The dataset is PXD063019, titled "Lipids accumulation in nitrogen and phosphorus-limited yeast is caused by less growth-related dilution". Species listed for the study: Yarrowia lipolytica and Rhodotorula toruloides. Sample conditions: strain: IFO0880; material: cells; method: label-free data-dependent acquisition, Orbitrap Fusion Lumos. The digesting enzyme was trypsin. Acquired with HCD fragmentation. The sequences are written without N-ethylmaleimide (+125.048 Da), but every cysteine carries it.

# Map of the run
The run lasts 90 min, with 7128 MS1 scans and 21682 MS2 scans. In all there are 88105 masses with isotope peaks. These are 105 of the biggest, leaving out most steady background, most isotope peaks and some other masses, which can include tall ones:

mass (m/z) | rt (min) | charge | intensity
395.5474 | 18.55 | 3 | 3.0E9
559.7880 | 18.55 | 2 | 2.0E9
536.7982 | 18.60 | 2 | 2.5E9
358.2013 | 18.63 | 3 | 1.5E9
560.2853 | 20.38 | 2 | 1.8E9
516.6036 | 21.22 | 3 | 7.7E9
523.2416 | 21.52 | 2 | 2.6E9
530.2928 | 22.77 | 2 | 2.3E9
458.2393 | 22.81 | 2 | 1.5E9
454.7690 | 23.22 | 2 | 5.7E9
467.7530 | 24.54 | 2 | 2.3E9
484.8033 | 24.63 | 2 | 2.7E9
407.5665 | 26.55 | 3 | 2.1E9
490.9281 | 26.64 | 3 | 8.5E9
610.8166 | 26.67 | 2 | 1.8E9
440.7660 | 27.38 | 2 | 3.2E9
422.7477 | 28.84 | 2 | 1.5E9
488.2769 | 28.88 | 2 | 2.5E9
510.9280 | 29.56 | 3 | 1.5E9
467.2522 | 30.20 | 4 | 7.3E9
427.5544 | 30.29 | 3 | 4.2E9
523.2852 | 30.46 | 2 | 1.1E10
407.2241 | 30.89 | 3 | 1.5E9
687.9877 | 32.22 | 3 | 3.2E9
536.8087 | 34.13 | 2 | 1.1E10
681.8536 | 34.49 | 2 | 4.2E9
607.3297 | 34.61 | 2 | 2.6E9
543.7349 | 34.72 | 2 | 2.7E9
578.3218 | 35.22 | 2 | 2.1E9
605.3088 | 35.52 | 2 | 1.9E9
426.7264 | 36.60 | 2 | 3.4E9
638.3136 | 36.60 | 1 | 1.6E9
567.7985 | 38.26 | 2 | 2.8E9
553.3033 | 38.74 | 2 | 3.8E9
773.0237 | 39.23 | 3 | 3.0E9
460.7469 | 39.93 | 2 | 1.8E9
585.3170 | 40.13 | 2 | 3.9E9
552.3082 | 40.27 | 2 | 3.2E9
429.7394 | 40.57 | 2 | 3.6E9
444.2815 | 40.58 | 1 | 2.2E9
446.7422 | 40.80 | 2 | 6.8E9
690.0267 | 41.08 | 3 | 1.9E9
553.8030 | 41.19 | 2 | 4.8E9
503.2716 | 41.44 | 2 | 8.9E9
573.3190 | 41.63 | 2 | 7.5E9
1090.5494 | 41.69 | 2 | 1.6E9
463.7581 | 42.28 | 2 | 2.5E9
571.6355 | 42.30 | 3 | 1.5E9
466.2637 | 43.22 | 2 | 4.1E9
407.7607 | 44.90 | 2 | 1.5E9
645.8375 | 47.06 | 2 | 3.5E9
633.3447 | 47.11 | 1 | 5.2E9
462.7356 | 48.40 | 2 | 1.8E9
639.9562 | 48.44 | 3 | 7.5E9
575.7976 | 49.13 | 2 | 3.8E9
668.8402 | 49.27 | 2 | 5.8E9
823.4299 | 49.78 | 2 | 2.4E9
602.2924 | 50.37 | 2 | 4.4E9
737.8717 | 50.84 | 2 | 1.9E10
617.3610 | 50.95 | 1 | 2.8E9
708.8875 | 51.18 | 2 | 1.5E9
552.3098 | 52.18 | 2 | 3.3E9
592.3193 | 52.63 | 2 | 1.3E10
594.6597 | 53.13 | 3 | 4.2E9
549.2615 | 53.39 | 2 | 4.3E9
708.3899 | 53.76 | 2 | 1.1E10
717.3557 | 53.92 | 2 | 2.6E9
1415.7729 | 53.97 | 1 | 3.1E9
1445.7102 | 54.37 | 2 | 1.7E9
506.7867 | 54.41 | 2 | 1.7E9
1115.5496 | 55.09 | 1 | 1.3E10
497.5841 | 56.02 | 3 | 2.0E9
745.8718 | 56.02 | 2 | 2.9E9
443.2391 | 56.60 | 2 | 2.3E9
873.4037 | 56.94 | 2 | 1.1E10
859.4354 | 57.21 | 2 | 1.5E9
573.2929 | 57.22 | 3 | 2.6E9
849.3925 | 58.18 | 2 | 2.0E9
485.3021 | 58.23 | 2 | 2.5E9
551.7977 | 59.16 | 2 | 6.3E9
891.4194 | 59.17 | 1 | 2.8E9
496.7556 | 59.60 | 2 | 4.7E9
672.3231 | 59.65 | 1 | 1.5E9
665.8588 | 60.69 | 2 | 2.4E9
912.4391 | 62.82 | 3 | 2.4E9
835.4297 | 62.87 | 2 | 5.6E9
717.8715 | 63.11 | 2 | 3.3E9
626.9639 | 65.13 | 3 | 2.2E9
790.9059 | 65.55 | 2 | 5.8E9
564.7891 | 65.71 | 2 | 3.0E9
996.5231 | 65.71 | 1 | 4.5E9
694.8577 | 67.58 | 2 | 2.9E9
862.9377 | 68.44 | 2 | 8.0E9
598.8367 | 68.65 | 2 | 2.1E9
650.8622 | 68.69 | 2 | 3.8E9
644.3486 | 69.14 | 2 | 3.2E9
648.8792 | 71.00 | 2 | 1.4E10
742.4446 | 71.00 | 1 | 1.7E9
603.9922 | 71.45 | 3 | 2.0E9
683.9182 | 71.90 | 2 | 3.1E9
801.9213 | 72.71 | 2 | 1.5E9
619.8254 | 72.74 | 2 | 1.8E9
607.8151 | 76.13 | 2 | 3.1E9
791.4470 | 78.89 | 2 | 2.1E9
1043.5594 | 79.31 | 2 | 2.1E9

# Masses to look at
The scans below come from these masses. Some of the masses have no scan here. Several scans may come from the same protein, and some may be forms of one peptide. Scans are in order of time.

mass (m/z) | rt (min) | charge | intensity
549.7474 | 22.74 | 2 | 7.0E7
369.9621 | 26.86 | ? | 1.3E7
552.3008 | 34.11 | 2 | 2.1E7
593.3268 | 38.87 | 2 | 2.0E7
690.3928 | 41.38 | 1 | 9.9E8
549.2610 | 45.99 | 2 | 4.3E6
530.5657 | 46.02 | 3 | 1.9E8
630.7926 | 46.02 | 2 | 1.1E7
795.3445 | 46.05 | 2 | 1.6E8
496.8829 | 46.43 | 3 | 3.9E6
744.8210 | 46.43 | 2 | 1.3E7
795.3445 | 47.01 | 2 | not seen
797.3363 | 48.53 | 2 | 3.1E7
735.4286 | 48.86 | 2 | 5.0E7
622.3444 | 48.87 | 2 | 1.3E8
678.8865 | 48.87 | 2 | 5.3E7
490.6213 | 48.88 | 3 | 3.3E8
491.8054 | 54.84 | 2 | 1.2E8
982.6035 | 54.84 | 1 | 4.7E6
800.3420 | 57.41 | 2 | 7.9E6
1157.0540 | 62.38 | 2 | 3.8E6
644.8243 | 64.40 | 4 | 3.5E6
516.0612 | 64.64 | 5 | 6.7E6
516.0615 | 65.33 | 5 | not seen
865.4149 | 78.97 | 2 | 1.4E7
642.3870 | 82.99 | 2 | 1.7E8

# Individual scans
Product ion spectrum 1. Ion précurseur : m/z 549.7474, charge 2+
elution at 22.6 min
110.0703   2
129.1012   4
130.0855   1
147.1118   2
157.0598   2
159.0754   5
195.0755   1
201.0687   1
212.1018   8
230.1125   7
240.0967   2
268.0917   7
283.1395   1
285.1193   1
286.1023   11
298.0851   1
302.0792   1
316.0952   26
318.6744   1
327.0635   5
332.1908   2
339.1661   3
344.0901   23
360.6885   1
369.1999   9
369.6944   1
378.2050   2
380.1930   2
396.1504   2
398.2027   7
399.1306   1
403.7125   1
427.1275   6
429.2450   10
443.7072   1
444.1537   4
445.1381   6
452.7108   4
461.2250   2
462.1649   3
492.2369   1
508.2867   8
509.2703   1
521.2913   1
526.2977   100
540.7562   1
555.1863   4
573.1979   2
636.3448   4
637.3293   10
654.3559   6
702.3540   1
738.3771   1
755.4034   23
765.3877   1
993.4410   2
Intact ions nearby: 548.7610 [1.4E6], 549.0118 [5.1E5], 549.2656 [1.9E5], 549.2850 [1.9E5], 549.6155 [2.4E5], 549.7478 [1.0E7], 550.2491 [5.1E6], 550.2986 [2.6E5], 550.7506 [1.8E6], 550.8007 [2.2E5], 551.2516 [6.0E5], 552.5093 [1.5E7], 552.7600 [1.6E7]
Top hit: DCTQPPGQK (99%)
What each peak is:
* 147.1118 = y1
* 332.1908 = y3
* 429.2450 = y4
* 526.2977 = y5
* 654.3559 = y6
* 755.4034 = y7
* 378.2050 = y7^2
* 492.2369 = y8^2
* 344.0901 = b2
* 445.1381 = b3
* 573.1979 = b4
* 129.1012 = y1-H2O
* 130.0855 = y1-NH3
* 509.2703 = y5-NH3
* 637.3293 = y6-NH3
* 738.3771 = y7-NH3
* 369.1999 = y7-H2O^2
* 369.6944 = y7-NH3^2
* 427.1275 = b3-H2O
* 555.1863 = b4-H2O
* 316.0952 = a2
* 212.1018 = internal TQ-H2O
* 230.1125 = internal TQ
* 283.1395 = internal PGQ
* 380.1930 = internal QPPG

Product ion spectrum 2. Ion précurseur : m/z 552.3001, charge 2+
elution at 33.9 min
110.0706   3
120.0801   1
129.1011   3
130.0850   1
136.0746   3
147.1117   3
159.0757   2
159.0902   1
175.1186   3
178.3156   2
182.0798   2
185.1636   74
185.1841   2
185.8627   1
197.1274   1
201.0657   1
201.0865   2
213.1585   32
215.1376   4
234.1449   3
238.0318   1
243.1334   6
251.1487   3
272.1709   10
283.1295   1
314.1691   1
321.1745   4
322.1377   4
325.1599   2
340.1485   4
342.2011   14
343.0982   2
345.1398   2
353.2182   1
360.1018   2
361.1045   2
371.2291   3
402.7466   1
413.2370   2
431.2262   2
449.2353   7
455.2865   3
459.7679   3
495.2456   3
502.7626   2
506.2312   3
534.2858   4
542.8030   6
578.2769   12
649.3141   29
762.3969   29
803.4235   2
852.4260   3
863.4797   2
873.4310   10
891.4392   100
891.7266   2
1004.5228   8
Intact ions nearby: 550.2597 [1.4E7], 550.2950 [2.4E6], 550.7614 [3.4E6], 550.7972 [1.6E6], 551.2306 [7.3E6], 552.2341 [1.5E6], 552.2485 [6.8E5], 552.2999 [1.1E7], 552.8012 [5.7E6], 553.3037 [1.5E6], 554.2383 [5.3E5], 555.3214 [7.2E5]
Top hit: VIELAEQSSK (99%)
What each peak is:
* 147.1117 = y1
* 234.1449 = y2
* 321.1745 = y3
* 449.2353 = y4
* 578.2769 = y5
* 649.3141 = y6
* 325.1599 = y6^2
* 762.3969 = y7
* 891.4392 = y8
* 1004.5228 = y9
* 502.7626 = y9^2
* 213.1585 = b2
* 342.2011 = b3
* 455.2865 = b4
* 129.1011 = y1-H2O
* 130.0850 = y1-NH3
* 431.2262 = y4-H2O
* 873.4310 = y8-H2O
* 185.1636 = a2
* 201.0865 = internal AE
* 215.1376 = internal IE-CO
* 243.1334 = internal IE
* 314.1691 = internal ELA
* 345.1398 = internal EQS

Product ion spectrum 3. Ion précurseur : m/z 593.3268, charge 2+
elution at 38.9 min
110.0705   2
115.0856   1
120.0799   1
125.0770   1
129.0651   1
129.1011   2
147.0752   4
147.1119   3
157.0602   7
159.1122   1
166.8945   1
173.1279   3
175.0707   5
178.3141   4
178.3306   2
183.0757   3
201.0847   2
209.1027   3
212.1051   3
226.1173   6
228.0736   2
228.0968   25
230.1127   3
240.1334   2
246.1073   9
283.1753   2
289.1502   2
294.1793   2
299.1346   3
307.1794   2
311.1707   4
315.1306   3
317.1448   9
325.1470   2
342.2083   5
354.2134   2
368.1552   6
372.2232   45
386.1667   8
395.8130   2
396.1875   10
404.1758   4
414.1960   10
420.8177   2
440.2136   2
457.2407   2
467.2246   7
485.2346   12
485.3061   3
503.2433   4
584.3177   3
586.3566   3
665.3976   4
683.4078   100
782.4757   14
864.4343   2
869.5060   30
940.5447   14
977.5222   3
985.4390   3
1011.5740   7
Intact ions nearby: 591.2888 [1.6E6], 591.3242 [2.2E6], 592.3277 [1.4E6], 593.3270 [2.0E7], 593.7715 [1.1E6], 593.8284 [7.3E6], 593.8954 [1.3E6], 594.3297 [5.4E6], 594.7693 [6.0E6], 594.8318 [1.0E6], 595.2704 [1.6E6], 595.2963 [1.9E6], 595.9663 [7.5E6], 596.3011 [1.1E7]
Top hit: SSAASVPTLPQK (99%)
What each peak is:
* 147.1119 = y1
* 372.2232 = y3
* 485.3061 = y4
* 586.3566 = y5
* 683.4078 = y6
* 342.2083 = y6^2
* 782.4757 = y7
* 869.5060 = y8
* 940.5447 = y9
* 1011.5740 = y10
* 175.0707 = b2
* 246.1073 = b3
* 317.1448 = b4
* 404.1758 = b5
* 503.2433 = b6
* 129.1011 = y1-H2O
* 354.2134 = y3-H2O
* 665.3976 = y6-H2O
* 157.0602 = b2-H2O
* 228.0968 = b3-H2O
* 299.1346 = b4-H2O
* 386.1667 = b5-H2O
* 485.2346 = b6-H2O
* 147.0752 = a2
* 289.1502 = a4
* 584.3177 = precursor-H2O^2
* 226.1173 = internal PQ
* 230.1127 = internal SAA

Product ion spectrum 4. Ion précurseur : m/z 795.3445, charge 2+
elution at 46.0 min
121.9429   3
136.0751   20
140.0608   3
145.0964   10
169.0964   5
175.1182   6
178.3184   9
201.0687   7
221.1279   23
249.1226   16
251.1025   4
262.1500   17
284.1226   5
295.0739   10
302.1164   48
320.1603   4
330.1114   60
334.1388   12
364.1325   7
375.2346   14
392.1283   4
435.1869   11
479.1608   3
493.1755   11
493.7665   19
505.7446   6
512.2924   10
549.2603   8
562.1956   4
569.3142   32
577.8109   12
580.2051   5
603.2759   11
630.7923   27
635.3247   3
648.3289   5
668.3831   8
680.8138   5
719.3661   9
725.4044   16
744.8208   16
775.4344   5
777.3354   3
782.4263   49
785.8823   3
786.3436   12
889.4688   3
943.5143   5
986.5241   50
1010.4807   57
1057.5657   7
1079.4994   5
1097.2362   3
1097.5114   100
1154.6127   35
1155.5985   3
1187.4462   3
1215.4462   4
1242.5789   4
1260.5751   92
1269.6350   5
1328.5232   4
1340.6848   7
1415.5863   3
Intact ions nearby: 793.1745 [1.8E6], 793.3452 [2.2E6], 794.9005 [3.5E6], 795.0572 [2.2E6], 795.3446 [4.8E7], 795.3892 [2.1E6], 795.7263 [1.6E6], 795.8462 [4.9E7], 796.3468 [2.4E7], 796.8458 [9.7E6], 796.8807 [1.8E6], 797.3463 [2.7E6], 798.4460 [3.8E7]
Top hit: TCYSCGGVGHLSR (99%)
What each peak is:
* 175.1182 = y1
* 262.1500 = y2
* 375.2346 = y3
* 512.2924 = y4
* 569.3142 = y5
* 668.3831 = y6
* 725.4044 = y7
* 782.4263 = y8
* 1010.4807 = y9
* 505.7446 = y9^2
* 1097.5114 = y10
* 549.2603 = y10^2
* 1260.5751 = y11
* 630.7923 = y11^2
* 744.8208 = y12^2
* 330.1114 = b2
* 493.1755 = b3
* 580.2051 = b4
* 1215.4462 = b10
* 1079.4994 = y10-H2O
* 562.1956 = b4-H2O
* 302.1164 = a2
* 786.3436 = precursor-H2O^2
* 251.1025 = internal YS
* 364.1325 = internal CY-CO
* 392.1283 = internal CY
* 479.1608 = internal CYS
* 136.0751 = imm Y

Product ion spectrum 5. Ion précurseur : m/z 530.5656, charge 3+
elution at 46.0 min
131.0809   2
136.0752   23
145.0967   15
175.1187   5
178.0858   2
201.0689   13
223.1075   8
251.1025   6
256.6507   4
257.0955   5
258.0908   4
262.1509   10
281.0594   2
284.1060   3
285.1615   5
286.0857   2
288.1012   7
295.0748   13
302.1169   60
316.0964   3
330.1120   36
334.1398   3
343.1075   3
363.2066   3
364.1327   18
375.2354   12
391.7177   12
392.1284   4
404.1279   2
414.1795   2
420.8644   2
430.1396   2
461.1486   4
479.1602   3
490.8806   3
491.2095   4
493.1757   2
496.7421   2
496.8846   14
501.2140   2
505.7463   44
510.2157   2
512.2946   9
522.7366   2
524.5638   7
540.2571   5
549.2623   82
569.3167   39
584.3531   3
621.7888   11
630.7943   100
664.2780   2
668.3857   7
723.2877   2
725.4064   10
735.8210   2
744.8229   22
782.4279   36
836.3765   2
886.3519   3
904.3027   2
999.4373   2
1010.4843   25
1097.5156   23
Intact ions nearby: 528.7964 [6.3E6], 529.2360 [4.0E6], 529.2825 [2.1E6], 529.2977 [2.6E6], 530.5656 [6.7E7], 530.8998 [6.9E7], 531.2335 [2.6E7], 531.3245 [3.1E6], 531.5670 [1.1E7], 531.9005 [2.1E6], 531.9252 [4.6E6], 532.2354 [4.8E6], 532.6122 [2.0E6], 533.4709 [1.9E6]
Same neutral mass as scan 4, in a different charge state and at about the same time. Recurring here: scan 4's y7, y8, y9, y9^2, y10, y10^2, y11^2 and y12^2.
Top hit: TCYSCGGVGHLSR (99%)
What each peak is:
* 175.1187 = y1
* 262.1509 = y2
* 375.2354 = y3
* 512.2946 = y4
* 256.6507 = y4^2
* 569.3167 = y5
* 285.1615 = y5^2
* 668.3857 = y6
* 725.4064 = y7
* 363.2066 = y7^2
* 782.4279 = y8
* 391.7177 = y8^2
* 1010.4843 = y9
* 505.7463 = y9^2
* 1097.5156 = y10
* 549.2623 = y10^2
* 630.7943 = y11^2
* 420.8644 = y11^3
* 744.8229 = y12^2
* 496.8846 = y12^3
* 330.1120 = b2
* 493.1757 = b3
* 496.7421 = y9-H2O^2
* 540.2571 = y10-H2O^2
* 621.7888 = y11-H2O^2
* 735.8210 = y12-H2O^2
* 904.3027 = b7-H2O
* 302.1169 = a2
* 524.5638 = precursor-H2O^3
* 223.1075 = internal YS-CO
* 251.1025 = internal YS
* 258.0908 = internal CG-CO
* 286.0857 = internal CG
* 288.1012 = internal SC-CO
* 316.0964 = internal SC
* 343.1075 = internal CGG
* 364.1327 = internal CY-CO
* 392.1284 = internal CY
* 430.1396 = internal SCGG
* 461.1486 = internal CYS-H2O
* 479.1602 = internal CYS
* 136.0752 = imm Y

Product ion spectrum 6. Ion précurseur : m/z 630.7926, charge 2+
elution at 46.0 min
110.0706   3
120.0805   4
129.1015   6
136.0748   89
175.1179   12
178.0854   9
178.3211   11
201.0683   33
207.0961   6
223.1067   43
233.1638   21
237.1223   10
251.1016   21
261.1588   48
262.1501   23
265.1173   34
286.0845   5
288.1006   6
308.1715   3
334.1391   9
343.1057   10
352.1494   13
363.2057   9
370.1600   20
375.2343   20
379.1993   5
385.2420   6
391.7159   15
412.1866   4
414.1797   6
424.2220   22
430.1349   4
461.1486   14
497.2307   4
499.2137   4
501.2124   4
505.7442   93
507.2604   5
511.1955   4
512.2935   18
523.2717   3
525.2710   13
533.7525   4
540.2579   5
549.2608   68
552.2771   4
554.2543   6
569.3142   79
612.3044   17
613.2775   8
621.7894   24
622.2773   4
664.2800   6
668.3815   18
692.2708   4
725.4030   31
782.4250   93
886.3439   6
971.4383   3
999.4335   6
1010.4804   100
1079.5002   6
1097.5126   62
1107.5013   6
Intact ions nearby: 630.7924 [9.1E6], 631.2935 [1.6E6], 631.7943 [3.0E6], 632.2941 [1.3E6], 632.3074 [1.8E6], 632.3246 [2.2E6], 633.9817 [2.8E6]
Against scan 4, this peptide measures about 329.10 Da lighter. Recurring here: scan 4's y5, y6, y7, y8, y9, y9^2, y10 and y10^2. Moved by the same mass: scan 4's b4 to 251.1016 (b2 here), b10 to 886.3439 (b8 here).
Top hit: YSCGGVGHLSR (99%)
What each peak is:
* 175.1179 = y1
* 262.1501 = y2
* 375.2343 = y3
* 512.2935 = y4
* 569.3142 = y5
* 668.3815 = y6
* 725.4030 = y7
* 363.2057 = y7^2
* 782.4250 = y8
* 391.7159 = y8^2
* 1010.4804 = y9
* 505.7442 = y9^2
* 1097.5126 = y10
* 549.2608 = y10^2
* 251.1016 = b2
* 692.2708 = b6
* 886.3439 = b8
* 999.4335 = b9
* 497.2307 = y9-NH3^2
* 1079.5002 = y10-H2O
* 540.2579 = y10-H2O^2
* 461.1486 = b3-H2O
* 223.1067 = a2
* 971.4383 = a9
* 621.7894 = precursor-H2O^2
* 622.2773 = precursor-NH3^2
* 286.0845 = internal CG
* 308.1715 = internal GHL
* 343.1057 = internal CGG
* 430.1349 = internal SCGG
* 110.0706 = imm H
* 136.0748 = imm Y

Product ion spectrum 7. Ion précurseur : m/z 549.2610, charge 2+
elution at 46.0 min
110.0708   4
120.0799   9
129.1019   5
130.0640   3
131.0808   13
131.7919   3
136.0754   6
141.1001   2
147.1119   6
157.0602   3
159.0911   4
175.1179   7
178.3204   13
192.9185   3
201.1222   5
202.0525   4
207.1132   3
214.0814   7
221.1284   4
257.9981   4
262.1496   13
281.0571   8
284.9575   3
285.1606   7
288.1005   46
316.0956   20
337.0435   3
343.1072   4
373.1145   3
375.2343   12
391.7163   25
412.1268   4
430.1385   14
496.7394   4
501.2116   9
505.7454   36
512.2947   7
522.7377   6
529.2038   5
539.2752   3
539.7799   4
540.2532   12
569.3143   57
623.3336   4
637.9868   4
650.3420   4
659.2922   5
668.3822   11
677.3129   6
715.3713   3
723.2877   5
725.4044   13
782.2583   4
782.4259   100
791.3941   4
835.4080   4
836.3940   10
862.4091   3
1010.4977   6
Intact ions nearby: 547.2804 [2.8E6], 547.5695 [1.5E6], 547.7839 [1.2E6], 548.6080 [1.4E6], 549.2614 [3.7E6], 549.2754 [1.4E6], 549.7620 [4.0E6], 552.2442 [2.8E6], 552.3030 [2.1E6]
Compared with scan 6, the neutral mass is about 163.06 Da lighter. The two peak together, so the shorter may have broken off the longer in the ion source. Shared peaks include that scan's y3, y4, y5, y6, y7, y8, y8^2 and y9^2. Moved by the same mass: scan 6's b6 to 529.2038 (b5 here), b8 to 723.2877 (b7 here).
Top hit: SCGGVGHLSR (99%)
What each peak is:
* 175.1179 = y1
* 262.1496 = y2
* 375.2343 = y3
* 512.2947 = y4
* 569.3143 = y5
* 285.1606 = y5^2
* 668.3822 = y6
* 725.4044 = y7
* 782.4259 = y8
* 391.7163 = y8^2
* 505.7454 = y9^2
* 316.0956 = b2
* 373.1145 = b3
* 430.1385 = b4
* 529.2038 = b5
* 723.2877 = b7
* 496.7394 = y9-H2O^2
* 412.1268 = b4-H2O
* 288.1005 = a2
* 501.2116 = a5
* 540.2532 = precursor-H2O^2
* 201.1222 = internal LS
* 343.1072 = internal CGG
* 110.0708 = imm H

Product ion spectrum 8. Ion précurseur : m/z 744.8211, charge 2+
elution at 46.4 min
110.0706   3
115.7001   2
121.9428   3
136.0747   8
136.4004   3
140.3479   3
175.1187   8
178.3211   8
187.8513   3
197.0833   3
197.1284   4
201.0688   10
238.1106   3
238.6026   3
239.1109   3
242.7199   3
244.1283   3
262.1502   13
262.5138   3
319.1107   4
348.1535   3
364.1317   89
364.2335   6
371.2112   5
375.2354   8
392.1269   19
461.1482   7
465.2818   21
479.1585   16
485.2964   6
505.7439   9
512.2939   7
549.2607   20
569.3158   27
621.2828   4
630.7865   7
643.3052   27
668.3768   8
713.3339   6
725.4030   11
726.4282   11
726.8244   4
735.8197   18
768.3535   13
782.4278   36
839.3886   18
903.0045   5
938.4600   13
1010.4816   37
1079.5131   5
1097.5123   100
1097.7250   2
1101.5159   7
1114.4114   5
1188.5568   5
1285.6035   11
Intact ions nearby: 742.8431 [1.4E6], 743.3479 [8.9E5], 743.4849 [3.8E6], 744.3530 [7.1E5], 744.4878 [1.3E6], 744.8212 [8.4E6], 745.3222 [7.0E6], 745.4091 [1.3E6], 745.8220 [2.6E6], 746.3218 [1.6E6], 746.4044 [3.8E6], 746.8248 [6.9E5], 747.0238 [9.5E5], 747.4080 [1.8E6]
Compared with scan 4, the neutral mass is about 101.05 Da lighter. Recurring here: that scan's y6, y7, y8, y9, y9^2, y10, y10^2 and y11^2. Moved by the same mass: that scan's b3 to 392.1269 (b2 here), b4 to 479.1585 (b3 here), b10 to 1114.4114 (b9 here).
Top hit: CYSCGGVGHLSR (99%)
What each peak is:
* 175.1187 = y1
* 262.1502 = y2
* 375.2354 = y3
* 512.2939 = y4
* 569.3158 = y5
* 668.3768 = y6
* 725.4030 = y7
* 782.4278 = y8
* 1010.4816 = y9
* 505.7439 = y9^2
* 1097.5123 = y10
* 549.2607 = y10^2
* 630.7865 = y11^2
* 392.1269 = b2
* 479.1585 = b3
* 1114.4114 = b9
* 1079.5131 = y10-H2O
* 461.1482 = b3-H2O
* 201.0688 = a1
* 364.1317 = a2
* 735.8197 = precursor-H2O^2
* 110.0706 = imm H
* 136.0747 = imm Y

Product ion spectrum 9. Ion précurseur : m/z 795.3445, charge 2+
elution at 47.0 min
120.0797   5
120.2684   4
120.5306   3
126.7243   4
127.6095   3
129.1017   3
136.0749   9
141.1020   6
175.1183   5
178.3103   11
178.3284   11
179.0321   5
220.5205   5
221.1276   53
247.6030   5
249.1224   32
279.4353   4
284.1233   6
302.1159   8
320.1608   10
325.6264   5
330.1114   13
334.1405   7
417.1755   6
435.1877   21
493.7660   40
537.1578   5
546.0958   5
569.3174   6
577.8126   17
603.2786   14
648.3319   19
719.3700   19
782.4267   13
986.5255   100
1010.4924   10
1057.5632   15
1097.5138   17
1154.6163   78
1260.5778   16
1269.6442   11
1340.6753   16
The same precursor as scan 4. The peaks in common include that scan's b2, y1, y5, y8, y10 and y11.
Top hit: TCYSCGGVGHLSR (99%)
What each peak is:
* 175.1183 = y1
* 569.3174 = y5
* 782.4267 = y8
* 1097.5138 = y10
* 1260.5778 = y11
* 330.1114 = b2
* 302.1159 = a2
* 136.0749 = imm Y

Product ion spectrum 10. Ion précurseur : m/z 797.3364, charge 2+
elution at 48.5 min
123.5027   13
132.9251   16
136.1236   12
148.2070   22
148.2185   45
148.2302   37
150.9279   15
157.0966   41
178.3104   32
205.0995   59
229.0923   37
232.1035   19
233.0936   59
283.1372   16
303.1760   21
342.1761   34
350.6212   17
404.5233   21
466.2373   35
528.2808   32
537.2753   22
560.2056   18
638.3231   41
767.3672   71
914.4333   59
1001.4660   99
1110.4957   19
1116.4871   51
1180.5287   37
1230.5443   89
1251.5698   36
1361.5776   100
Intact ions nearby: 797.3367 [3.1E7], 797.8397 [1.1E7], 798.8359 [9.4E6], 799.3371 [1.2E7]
Top hit: TMMNDSFETAYQR (99%)
What each peak is:
* 303.1760 = y2
* 466.2373 = y3
* 537.2753 = y4
* 638.3231 = y5
* 767.3672 = y6
* 914.4333 = y7
* 1001.4660 = y8
* 1116.4871 = y9
* 1230.5443 = y10
* 1361.5776 = y11
* 233.0936 = b2
* 205.0995 = a2

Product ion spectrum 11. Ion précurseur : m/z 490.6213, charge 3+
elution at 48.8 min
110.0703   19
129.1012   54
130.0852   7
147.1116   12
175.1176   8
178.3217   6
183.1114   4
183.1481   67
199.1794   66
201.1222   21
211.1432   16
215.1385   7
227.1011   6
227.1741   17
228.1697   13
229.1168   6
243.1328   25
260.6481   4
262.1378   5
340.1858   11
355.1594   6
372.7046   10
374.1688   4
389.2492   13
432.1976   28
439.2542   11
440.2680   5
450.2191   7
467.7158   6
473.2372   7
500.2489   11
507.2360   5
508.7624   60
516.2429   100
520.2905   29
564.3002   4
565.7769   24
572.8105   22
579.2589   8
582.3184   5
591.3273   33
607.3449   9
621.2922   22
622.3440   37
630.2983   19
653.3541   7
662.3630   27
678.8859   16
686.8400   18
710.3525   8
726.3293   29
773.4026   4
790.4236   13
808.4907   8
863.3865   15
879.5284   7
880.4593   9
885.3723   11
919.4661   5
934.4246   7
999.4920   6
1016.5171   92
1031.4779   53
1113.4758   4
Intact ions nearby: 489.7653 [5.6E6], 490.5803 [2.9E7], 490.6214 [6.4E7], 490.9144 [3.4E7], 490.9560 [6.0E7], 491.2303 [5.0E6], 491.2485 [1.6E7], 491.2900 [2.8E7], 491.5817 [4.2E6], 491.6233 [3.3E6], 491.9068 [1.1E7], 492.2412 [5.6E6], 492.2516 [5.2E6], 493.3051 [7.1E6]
Top hit: LIVKPEQAAMTIR (99%)
What each peak is:
* 175.1176 = y1
* 389.2492 = y3
* 520.2905 = y4
* 260.6481 = y4^2
* 591.3273 = y5
* 662.3630 = y6
* 790.4236 = y7
* 919.4661 = y8
* 1016.5171 = y9
* 508.7624 = y9^2
* 572.8105 = y10^2
* 622.3440 = y11^2
* 678.8859 = y12^2
* 227.1741 = b2
* 808.4907 = b7
* 879.5284 = b8
* 440.2680 = b8^2
* 773.4026 = y7-NH3
* 999.4920 = y9-NH3
* 500.2489 = y9-NH3^2
* 564.3002 = y10-NH3^2
* 199.1794 = a2
* 215.1385 = internal TI
* 227.1011 = internal PE
* 228.1697 = internal VK
* 355.1594 = internal PEQ

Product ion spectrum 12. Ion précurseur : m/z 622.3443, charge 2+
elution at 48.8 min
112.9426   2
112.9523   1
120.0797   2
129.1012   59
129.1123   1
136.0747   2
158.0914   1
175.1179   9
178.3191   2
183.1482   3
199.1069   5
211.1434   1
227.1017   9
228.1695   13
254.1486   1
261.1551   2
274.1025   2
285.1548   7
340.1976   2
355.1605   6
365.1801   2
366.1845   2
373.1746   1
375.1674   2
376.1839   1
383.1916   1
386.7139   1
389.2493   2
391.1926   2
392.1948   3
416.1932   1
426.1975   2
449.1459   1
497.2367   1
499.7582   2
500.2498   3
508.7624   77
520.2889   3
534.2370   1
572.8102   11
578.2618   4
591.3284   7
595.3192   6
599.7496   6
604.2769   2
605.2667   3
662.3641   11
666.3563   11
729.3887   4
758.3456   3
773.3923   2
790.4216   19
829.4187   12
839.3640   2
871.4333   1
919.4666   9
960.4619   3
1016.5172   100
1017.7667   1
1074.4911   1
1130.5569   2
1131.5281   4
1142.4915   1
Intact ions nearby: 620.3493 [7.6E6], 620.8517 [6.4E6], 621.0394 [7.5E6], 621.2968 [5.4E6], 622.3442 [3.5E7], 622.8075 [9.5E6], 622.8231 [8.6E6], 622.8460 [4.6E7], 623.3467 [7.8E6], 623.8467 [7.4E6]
Relative to scan 11, this peptide measures about 226.17 Da lighter. The two peak together, so the shorter may have broken off the longer in the ion source. Shared peaks include that scan's y4, y5, y6, y7, y8, y9, y9^2 and y10^2.
Top hit: VKPEQAAMTIR (99%)
What each peak is:
* 175.1179 = y1
* 389.2493 = y3
* 520.2889 = y4
* 591.3284 = y5
* 662.3641 = y6
* 790.4216 = y7
* 919.4666 = y8
* 1016.5172 = y9
* 508.7624 = y9^2
* 572.8102 = y10^2
* 228.1695 = b2
* 158.0914 = y1-NH3
* 773.3923 = y7-NH3
* 386.7139 = y7-H2O^2
* 499.7582 = y9-H2O^2
* 500.2498 = y9-NH3^2
* 211.1434 = b2-NH3
* 199.1069 = internal PE-CO
* 227.1017 = internal PE
* 355.1605 = internal PEQ
* 375.1674 = internal AAMT
* 426.1975 = internal PEQA
* 497.2367 = internal PEQAA
* 129.1123 = imm R

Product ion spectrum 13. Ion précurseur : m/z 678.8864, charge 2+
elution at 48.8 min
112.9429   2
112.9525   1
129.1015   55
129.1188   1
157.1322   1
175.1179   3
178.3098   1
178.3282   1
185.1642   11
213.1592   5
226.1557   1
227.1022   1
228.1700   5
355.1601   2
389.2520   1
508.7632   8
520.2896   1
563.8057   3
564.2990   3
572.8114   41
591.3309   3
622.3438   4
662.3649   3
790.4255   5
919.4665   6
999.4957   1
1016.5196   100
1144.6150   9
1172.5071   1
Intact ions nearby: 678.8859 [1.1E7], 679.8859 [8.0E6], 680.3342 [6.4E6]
Compared with scan 11, this peptide measures about 113.08 Da lighter. The two peak together, so the shorter may have broken off the longer in the ion source. Shared peaks include scan 11's y5, y6, y7, y8, y9, y9^2, y10^2 and y11^2.
Top hit: IVKPEQAAMTIR (99%)
What each peak is:
* 175.1179 = y1
* 389.2520 = y3
* 520.2896 = y4
* 591.3309 = y5
* 662.3649 = y6
* 790.4255 = y7
* 919.4665 = y8
* 1016.5196 = y9
* 508.7632 = y9^2
* 1144.6150 = y10
* 572.8114 = y10^2
* 622.3438 = y11^2
* 213.1592 = b2
* 999.4957 = y9-NH3
* 563.8057 = y10-H2O^2
* 564.2990 = y10-NH3^2
* 185.1642 = a2
* 226.1557 = internal KP
* 227.1022 = internal PE
* 228.1700 = internal VK
* 355.1601 = internal PEQ

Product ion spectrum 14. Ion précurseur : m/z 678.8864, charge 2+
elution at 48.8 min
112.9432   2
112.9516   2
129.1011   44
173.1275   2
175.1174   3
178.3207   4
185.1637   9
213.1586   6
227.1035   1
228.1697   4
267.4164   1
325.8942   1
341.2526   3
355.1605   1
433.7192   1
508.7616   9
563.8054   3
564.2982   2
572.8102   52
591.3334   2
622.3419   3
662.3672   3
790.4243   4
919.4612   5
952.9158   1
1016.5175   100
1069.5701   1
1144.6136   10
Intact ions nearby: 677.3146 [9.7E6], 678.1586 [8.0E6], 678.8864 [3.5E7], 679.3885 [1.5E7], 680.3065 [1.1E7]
Same precursor as scan 13 and at about the same time. Recurring here: scan 13's y6, y7, y8, y9, y9^2, y10, y10^2 and y11^2.
Top hit: IVKPEQAAMTIR (99%)
What each peak is:
* 175.1174 = y1
* 591.3334 = y5
* 662.3672 = y6
* 790.4243 = y7
* 919.4612 = y8
* 1016.5175 = y9
* 508.7616 = y9^2
* 1144.6136 = y10
* 572.8102 = y10^2
* 622.3419 = y11^2
* 213.1586 = b2
* 341.2526 = b3
* 1069.5701 = b10
* 563.8054 = y10-H2O^2
* 564.2982 = y10-NH3^2
* 185.1637 = a2
* 227.1035 = internal PE
* 228.1697 = internal VK
* 355.1605 = internal PEQ

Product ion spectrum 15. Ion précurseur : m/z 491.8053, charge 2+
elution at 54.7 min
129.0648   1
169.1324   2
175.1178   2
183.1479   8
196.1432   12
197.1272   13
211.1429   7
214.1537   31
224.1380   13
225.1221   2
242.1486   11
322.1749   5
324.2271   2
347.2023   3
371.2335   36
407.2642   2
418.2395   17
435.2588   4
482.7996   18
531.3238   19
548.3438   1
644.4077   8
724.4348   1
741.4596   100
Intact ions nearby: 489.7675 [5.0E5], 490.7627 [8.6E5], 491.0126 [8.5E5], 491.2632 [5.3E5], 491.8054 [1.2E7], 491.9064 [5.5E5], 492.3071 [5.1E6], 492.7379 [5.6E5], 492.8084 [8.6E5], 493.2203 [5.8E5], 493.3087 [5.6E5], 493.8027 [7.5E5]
Top hit: QLPLIATAR (99%)
What each peak is:
* 175.1178 = y1
* 347.2023 = y3
* 418.2395 = y4
* 531.3238 = y5
* 644.4077 = y6
* 741.4596 = y7
* 371.2335 = y7^2
* 242.1486 = b2
* 724.4348 = y7-NH3
* 224.1380 = b2-H2O
* 225.1221 = b2-NH3
* 322.1749 = b3-NH3
* 435.2588 = b4-NH3
* 548.3438 = b5-NH3
* 214.1537 = a2
* 482.7996 = precursor-H2O^2
* 183.1479 = internal LP-CO
* 211.1429 = internal LP
* 324.2271 = internal LPL

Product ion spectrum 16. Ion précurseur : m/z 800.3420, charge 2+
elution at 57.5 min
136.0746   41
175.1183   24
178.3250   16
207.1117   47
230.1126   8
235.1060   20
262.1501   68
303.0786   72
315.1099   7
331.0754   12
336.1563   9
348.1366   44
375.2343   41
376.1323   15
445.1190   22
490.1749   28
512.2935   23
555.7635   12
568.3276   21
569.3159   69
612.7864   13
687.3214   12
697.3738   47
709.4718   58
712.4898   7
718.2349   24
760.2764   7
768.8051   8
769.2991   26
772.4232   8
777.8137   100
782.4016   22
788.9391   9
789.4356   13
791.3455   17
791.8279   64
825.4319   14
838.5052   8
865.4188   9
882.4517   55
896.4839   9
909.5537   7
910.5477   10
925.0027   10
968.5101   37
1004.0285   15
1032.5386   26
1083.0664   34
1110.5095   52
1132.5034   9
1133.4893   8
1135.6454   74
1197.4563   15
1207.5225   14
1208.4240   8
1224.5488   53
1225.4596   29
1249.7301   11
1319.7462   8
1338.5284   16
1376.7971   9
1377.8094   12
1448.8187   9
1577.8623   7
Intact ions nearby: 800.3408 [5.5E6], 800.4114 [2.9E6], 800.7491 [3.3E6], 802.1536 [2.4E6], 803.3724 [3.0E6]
Top hit: CFNCGQQGHISR (99%)
What each peak is:
* 175.1183 = y1
* 262.1501 = y2
* 375.2343 = y3
* 512.2935 = y4
* 569.3159 = y5
* 697.3738 = y6
* 825.4319 = y7
* 882.4517 = y8
* 1110.5095 = y9
* 555.7635 = y9^2
* 1224.5488 = y10
* 612.7864 = y10^2
* 376.1323 = b2
* 490.1749 = b3
* 718.2349 = b4
* 1225.4596 = b9
* 1338.5284 = b10
* 865.4188 = y8-NH3
* 1207.5225 = y10-NH3
* 1208.4240 = b9-NH3
* 348.1366 = a2
* 1197.4563 = a9
* 791.3455 = precursor-H2O^2
* 791.8279 = precursor-NH3^2
Probable co-eluting peptide: AYTGASGDVEAGALPEAEPPVLRK, charge 3, m/z 800.08; its peaks: b2 235.1060, b3 336.1563, y6 709.4718, y8 909.5537, y10 1135.6454, y13 1376.7971

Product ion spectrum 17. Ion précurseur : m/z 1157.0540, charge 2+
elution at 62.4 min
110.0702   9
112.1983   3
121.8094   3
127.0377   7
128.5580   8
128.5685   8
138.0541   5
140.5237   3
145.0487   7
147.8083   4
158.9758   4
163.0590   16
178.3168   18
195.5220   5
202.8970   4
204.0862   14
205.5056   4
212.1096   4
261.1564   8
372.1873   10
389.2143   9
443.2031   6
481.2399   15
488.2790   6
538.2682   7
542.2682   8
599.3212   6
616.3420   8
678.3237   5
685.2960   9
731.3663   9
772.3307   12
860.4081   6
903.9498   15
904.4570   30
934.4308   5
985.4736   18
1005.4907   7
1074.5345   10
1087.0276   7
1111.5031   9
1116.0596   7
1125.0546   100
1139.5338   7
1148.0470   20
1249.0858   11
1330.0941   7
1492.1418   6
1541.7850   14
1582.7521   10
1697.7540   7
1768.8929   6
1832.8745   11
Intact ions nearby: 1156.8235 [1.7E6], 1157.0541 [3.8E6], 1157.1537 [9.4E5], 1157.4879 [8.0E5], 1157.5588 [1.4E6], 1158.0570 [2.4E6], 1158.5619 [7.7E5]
Top hit: (ac)-STLHGM(ox)SPELQTLEDQVQNK (99%)
What each peak is:
* 261.1564 = y2
* 389.2143 = y3
* 488.2790 = y4
* 616.3420 = y5
* 731.3663 = y6
* 860.4081 = y7
* 1074.5345 = y9
* 1541.7850 = y13
* 1832.8745 = y16
* 985.4736 = y17^2
* 481.2399 = b4
* 538.2682 = b5
* 685.2960 = b6
* 772.3307 = b7
* 1111.5031 = b10
* 1582.7521 = b14
* 1697.7540 = b15
* 372.1873 = y3-NH3
* 599.3212 = y5-NH3
* 934.4308 = b9-CH4SO
* 1125.0546 = precursor-CH4SO^2
* 1148.0470 = precursor-H2O^2
* 110.0702 = imm H

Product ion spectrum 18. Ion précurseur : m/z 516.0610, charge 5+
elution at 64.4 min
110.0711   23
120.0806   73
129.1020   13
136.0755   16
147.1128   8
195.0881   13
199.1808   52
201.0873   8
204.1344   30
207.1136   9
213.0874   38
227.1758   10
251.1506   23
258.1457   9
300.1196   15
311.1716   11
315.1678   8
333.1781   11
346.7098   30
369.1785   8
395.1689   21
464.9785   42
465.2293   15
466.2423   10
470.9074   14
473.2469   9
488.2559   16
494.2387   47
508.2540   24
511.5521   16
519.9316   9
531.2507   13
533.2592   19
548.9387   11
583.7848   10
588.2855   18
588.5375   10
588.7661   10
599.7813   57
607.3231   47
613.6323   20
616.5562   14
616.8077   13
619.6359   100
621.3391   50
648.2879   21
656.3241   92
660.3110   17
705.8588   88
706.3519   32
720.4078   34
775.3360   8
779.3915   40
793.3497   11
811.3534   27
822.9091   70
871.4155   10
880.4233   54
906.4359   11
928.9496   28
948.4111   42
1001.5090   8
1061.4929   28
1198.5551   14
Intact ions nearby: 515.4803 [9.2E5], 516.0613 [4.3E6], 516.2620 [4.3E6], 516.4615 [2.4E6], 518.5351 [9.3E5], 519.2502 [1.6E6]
Top hit: LIGHAEVPDSFVIHLHYDAEEGK (99%)
What each peak is:
* 147.1128 = y1
* 204.1344 = y2
* 333.1781 = y3
* 533.2592 = y5
* 648.2879 = y6
* 811.3534 = y7
* 948.4111 = y8
* 1061.4929 = y9
* 531.2507 = y9^2
* 1198.5551 = y10
* 599.7813 = y10^2
* 656.3241 = y11^2
* 705.8588 = y12^2
* 470.9074 = y12^3
* 779.3915 = y13^2
* 519.9316 = y13^3
* 822.9091 = y14^2
* 548.9387 = y14^3
* 880.4233 = y15^2
* 928.9496 = y16^2
* 619.6359 = y16^3
* 227.1758 = b2
* 621.3391 = b6
* 311.1716 = b6^2
* 720.4078 = b7
* 129.1020 = y1-H2O
* 315.1678 = y3-H2O
* 871.4155 = y15-H2O^2
* 1001.5090 = b10-H2O
* 199.1808 = a2
* 195.0881 = internal GH
* 201.0873 = internal AE
* 213.0874 = internal PD
* 251.1506 = internal IH
* 300.1196 = internal PDS
* 395.1689 = internal GHAE
* 110.0711 = imm H
* 120.0806 = imm F
* 136.0755 = imm Y

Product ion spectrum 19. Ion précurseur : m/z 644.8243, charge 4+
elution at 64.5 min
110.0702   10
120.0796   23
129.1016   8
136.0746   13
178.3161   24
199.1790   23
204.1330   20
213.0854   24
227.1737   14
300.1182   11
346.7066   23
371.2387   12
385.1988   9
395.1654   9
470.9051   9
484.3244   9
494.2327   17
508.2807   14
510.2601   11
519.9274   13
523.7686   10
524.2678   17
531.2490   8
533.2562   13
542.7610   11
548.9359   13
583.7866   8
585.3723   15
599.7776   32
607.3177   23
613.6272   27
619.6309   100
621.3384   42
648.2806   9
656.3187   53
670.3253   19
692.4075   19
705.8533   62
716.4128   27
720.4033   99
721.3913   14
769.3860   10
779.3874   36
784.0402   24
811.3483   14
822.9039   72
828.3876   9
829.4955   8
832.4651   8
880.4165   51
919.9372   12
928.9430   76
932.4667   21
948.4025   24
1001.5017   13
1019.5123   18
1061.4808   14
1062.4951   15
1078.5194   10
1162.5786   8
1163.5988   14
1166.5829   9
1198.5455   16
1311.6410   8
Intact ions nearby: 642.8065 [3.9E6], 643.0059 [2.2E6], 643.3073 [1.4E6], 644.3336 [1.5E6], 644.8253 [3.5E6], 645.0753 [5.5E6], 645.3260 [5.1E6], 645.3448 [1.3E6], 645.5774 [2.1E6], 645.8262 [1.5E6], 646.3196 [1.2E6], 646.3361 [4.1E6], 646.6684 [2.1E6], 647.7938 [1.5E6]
The same neutral mass as scan 18, in a different charge state and at about the same time. Recurring here: that scan's y12^3, y13^2, y13^3, y14^2, y14^3, y15^2, y16^2 and y16^3.
Top hit: LIGHAEVPDSFVIHLHYDAEEGK (99%)
What each peak is:
* 204.1330 = y2
* 533.2562 = y5
* 648.2806 = y6
* 811.3483 = y7
* 948.4025 = y8
* 1061.4808 = y9
* 531.2490 = y9^2
* 1198.5455 = y10
* 599.7776 = y10^2
* 1311.6410 = y11
* 656.3187 = y11^2
* 705.8533 = y12^2
* 470.9051 = y12^3
* 779.3874 = y13^2
* 519.9274 = y13^3
* 822.9039 = y14^2
* 548.9359 = y14^3
* 880.4165 = y15^2
* 928.9430 = y16^2
* 619.6309 = y16^3
* 1078.5194 = y19^2
* 784.0402 = y21^3
* 227.1737 = b2
* 621.3384 = b6
* 720.4033 = b7
* 1019.5123 = b10
* 510.2601 = b10^2
* 1166.5829 = b11
* 129.1016 = y1-H2O
* 919.9372 = y16-H2O^2
* 1001.5017 = b10-H2O
* 199.1790 = a2
* 692.4075 = a7
* 213.0854 = internal PD
* 300.1182 = internal PDS
* 395.1654 = internal GHAE
* 110.0702 = imm H
* 120.0796 = imm F
* 136.0746 = imm Y

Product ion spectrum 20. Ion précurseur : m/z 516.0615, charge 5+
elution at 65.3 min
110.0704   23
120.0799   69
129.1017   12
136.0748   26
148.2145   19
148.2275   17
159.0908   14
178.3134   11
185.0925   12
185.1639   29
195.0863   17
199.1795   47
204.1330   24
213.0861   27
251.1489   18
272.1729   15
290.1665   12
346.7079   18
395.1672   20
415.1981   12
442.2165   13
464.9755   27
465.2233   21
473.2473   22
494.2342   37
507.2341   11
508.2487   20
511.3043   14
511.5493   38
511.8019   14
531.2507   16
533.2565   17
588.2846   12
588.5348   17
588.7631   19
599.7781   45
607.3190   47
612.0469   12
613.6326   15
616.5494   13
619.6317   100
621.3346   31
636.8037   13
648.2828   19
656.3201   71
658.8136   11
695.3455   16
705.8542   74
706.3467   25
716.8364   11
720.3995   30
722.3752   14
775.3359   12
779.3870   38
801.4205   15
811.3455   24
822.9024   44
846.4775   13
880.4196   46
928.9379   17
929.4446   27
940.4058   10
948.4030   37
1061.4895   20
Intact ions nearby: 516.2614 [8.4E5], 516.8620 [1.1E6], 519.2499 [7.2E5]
The same precursor as scan 18. The peaks in common include that scan's y10^2, y11^2, y12^2, y13^2, y14^2, y15^2, y16^2 and y16^3.
Top hit: LIGHAEVPDSFVIHLHYDAEEGK (99%)
What each peak is:
* 204.1330 = y2
* 533.2565 = y5
* 648.2828 = y6
* 811.3455 = y7
* 948.4030 = y8
* 1061.4895 = y9
* 531.2507 = y9^2
* 599.7781 = y10^2
* 656.3201 = y11^2
* 705.8542 = y12^2
* 779.3870 = y13^2
* 822.9024 = y14^2
* 880.4196 = y15^2
* 928.9379 = y16^2
* 619.6317 = y16^3
* 621.3346 = b6
* 720.3995 = b7
* 129.1017 = y1-H2O
* 199.1795 = a2
* 185.0925 = internal PD-CO
* 195.0863 = internal GH
* 213.0861 = internal PD
* 251.1489 = internal IH
* 395.1672 = internal GHAE
* 110.0704 = imm H
* 120.0799 = imm F
* 136.0748 = imm Y
* 929.4446 = y16^2 isotope

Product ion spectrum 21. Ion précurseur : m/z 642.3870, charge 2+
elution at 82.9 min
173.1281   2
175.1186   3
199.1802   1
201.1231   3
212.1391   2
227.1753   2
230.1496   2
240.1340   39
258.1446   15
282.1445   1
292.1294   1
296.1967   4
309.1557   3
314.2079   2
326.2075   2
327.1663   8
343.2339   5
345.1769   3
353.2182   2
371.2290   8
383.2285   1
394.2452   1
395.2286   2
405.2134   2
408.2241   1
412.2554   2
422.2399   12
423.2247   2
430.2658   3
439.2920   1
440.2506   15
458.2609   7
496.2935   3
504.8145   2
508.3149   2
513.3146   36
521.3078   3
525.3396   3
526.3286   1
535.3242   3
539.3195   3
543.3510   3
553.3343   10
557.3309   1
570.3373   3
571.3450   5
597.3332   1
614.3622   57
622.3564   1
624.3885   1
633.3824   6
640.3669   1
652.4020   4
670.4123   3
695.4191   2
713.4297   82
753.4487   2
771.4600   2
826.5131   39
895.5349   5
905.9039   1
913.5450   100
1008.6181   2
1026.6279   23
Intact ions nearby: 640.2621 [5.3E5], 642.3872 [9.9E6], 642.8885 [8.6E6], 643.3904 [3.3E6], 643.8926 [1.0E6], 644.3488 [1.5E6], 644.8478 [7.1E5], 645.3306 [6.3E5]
Top hit: GSILSLVTPQLR (99%)
What each peak is:
* 175.1186 = y1
* 513.3146 = y4
* 614.3622 = y5
* 713.4297 = y6
* 826.5131 = y7
* 913.5450 = y8
* 1026.6279 = y9
* 258.1446 = b3
* 371.2290 = b4
* 458.2609 = b5
* 571.3450 = b6
* 670.4123 = b7
* 771.4600 = b8
* 597.3332 = y5-NH3
* 695.4191 = y6-H2O
* 895.5349 = y8-H2O
* 1008.6181 = y9-H2O
* 504.8145 = y9-H2O^2
* 240.1340 = b3-H2O
* 353.2182 = b4-H2O
* 440.2506 = b5-H2O
* 553.3343 = b6-H2O
* 652.4020 = b7-H2O
* 753.4487 = b8-H2O
* 230.1496 = a3
* 343.2339 = a4
* 430.2658 = a5
* 543.3510 = a6
* 633.3824 = precursor-H2O^2
* 173.1281 = internal SI-CO
* 199.1802 = internal IL-CO
* 201.1231 = internal SI
* 227.1753 = internal IL
* 296.1967 = internal SIL-H2O
* 309.1557 = internal TPQ-H2O
* 314.2079 = internal SIL
* 327.1663 = internal TPQ

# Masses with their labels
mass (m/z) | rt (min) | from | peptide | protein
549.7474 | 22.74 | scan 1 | DCTQPPGQK | RHTO0S02e14202g1_1 (A0A061AIK3)
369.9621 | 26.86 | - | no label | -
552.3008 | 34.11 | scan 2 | VIELAEQSSK | FGENESH: predicted gene_1.392 protein (A0A0K3CBL4)
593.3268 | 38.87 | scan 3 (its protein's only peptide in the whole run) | SSAASVPTLPQK | Proteophosphoglycan ppg4 (A0A0K3C508) (rests on one peptide)
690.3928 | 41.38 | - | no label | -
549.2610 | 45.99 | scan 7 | SCGGVGHLSR | RHTO0S02e14202g1_1 (A0A061AIK3)
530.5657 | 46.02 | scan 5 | TCYSCGGVGHLSR | RHTO0S02e14202g1_1 (A0A061AIK3)
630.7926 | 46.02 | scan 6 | YSCGGVGHLSR | RHTO0S02e14202g1_1 (A0A061AIK3)
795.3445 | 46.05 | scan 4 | TCYSCGGVGHLSR | RHTO0S02e14202g1_1 (A0A061AIK3)
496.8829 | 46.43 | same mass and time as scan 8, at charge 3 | CYSCGGVGHLSR | RHTO0S02e14202g1_1 (A0A061AIK3)
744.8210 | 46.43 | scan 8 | CYSCGGVGHLSR | RHTO0S02e14202g1_1 (A0A061AIK3)
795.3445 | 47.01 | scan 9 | TCYSCGGVGHLSR | RHTO0S02e14202g1_1 (A0A061AIK3)
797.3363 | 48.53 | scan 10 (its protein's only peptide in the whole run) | TMMNDSFETAYQR | Replication factor C subunit 3 (A0A0K3CAH1) (rests on one peptide)
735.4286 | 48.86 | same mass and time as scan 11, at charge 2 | LIVKPEQAAMTIR | FGENESH: predicted gene_1.392 protein (A0A0K3CBL4)
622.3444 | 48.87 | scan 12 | VKPEQAAMTIR | FGENESH: predicted gene_1.392 protein (A0A0K3CBL4)
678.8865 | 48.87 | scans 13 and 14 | IVKPEQAAMTIR | FGENESH: predicted gene_1.392 protein (A0A0K3CBL4)
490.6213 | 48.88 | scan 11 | LIVKPEQAAMTIR | FGENESH: predicted gene_1.392 protein (A0A0K3CBL4)
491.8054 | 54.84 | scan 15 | QLPLIATAR | FGENESH: predicted gene_1.392 protein (A0A0K3CBL4)
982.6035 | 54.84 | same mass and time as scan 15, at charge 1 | QLPLIATAR | FGENESH: predicted gene_1.392 protein (A0A0K3CBL4)
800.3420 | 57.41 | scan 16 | CFNCGQQGHISR | RHTO0S02e14202g1_1 (A0A061AIK3)
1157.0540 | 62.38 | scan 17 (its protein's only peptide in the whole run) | (ac)-STLHGM(ox)SPELQTLEDQVQNK | Uncharacterized protein (A0A0K3CN27) (rests on one peptide)
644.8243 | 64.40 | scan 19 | LIGHAEVPDSFVIHLHYDAEEGK | FGENESH: predicted gene_1.392 protein (A0A0K3CBL4)
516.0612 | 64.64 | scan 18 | LIGHAEVPDSFVIHLHYDAEEGK | FGENESH: predicted gene_1.392 protein (A0A0K3CBL4)
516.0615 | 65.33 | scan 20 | LIGHAEVPDSFVIHLHYDAEEGK | FGENESH: predicted gene_1.392 protein (A0A0K3CBL4)
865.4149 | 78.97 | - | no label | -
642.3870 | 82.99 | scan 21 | GSILSLVTPQLR | FGENESH: predicted gene_1.392 protein (A0A0K3CBL4)

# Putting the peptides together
- Scans 1, 4, 5, 6, 7, 8, 9 and 16: 6 peptides of RHTO0S02e14202g1_1 (RHTO0S_02e14202g, A0A061AIK3). These scans cover residues 126-138 and 146-166 of its 191 residues.
- Scans 2, 11, 12, 13, 14, 15, 18, 19, 20 and 21: 7 peptides of FGENESH: predicted gene_1.392 protein (FGENESH: predicted gene_1.392, A0A0K3CBL4). These scans cover residues 237-259, 263-283 and 366-388 of its 395 residues.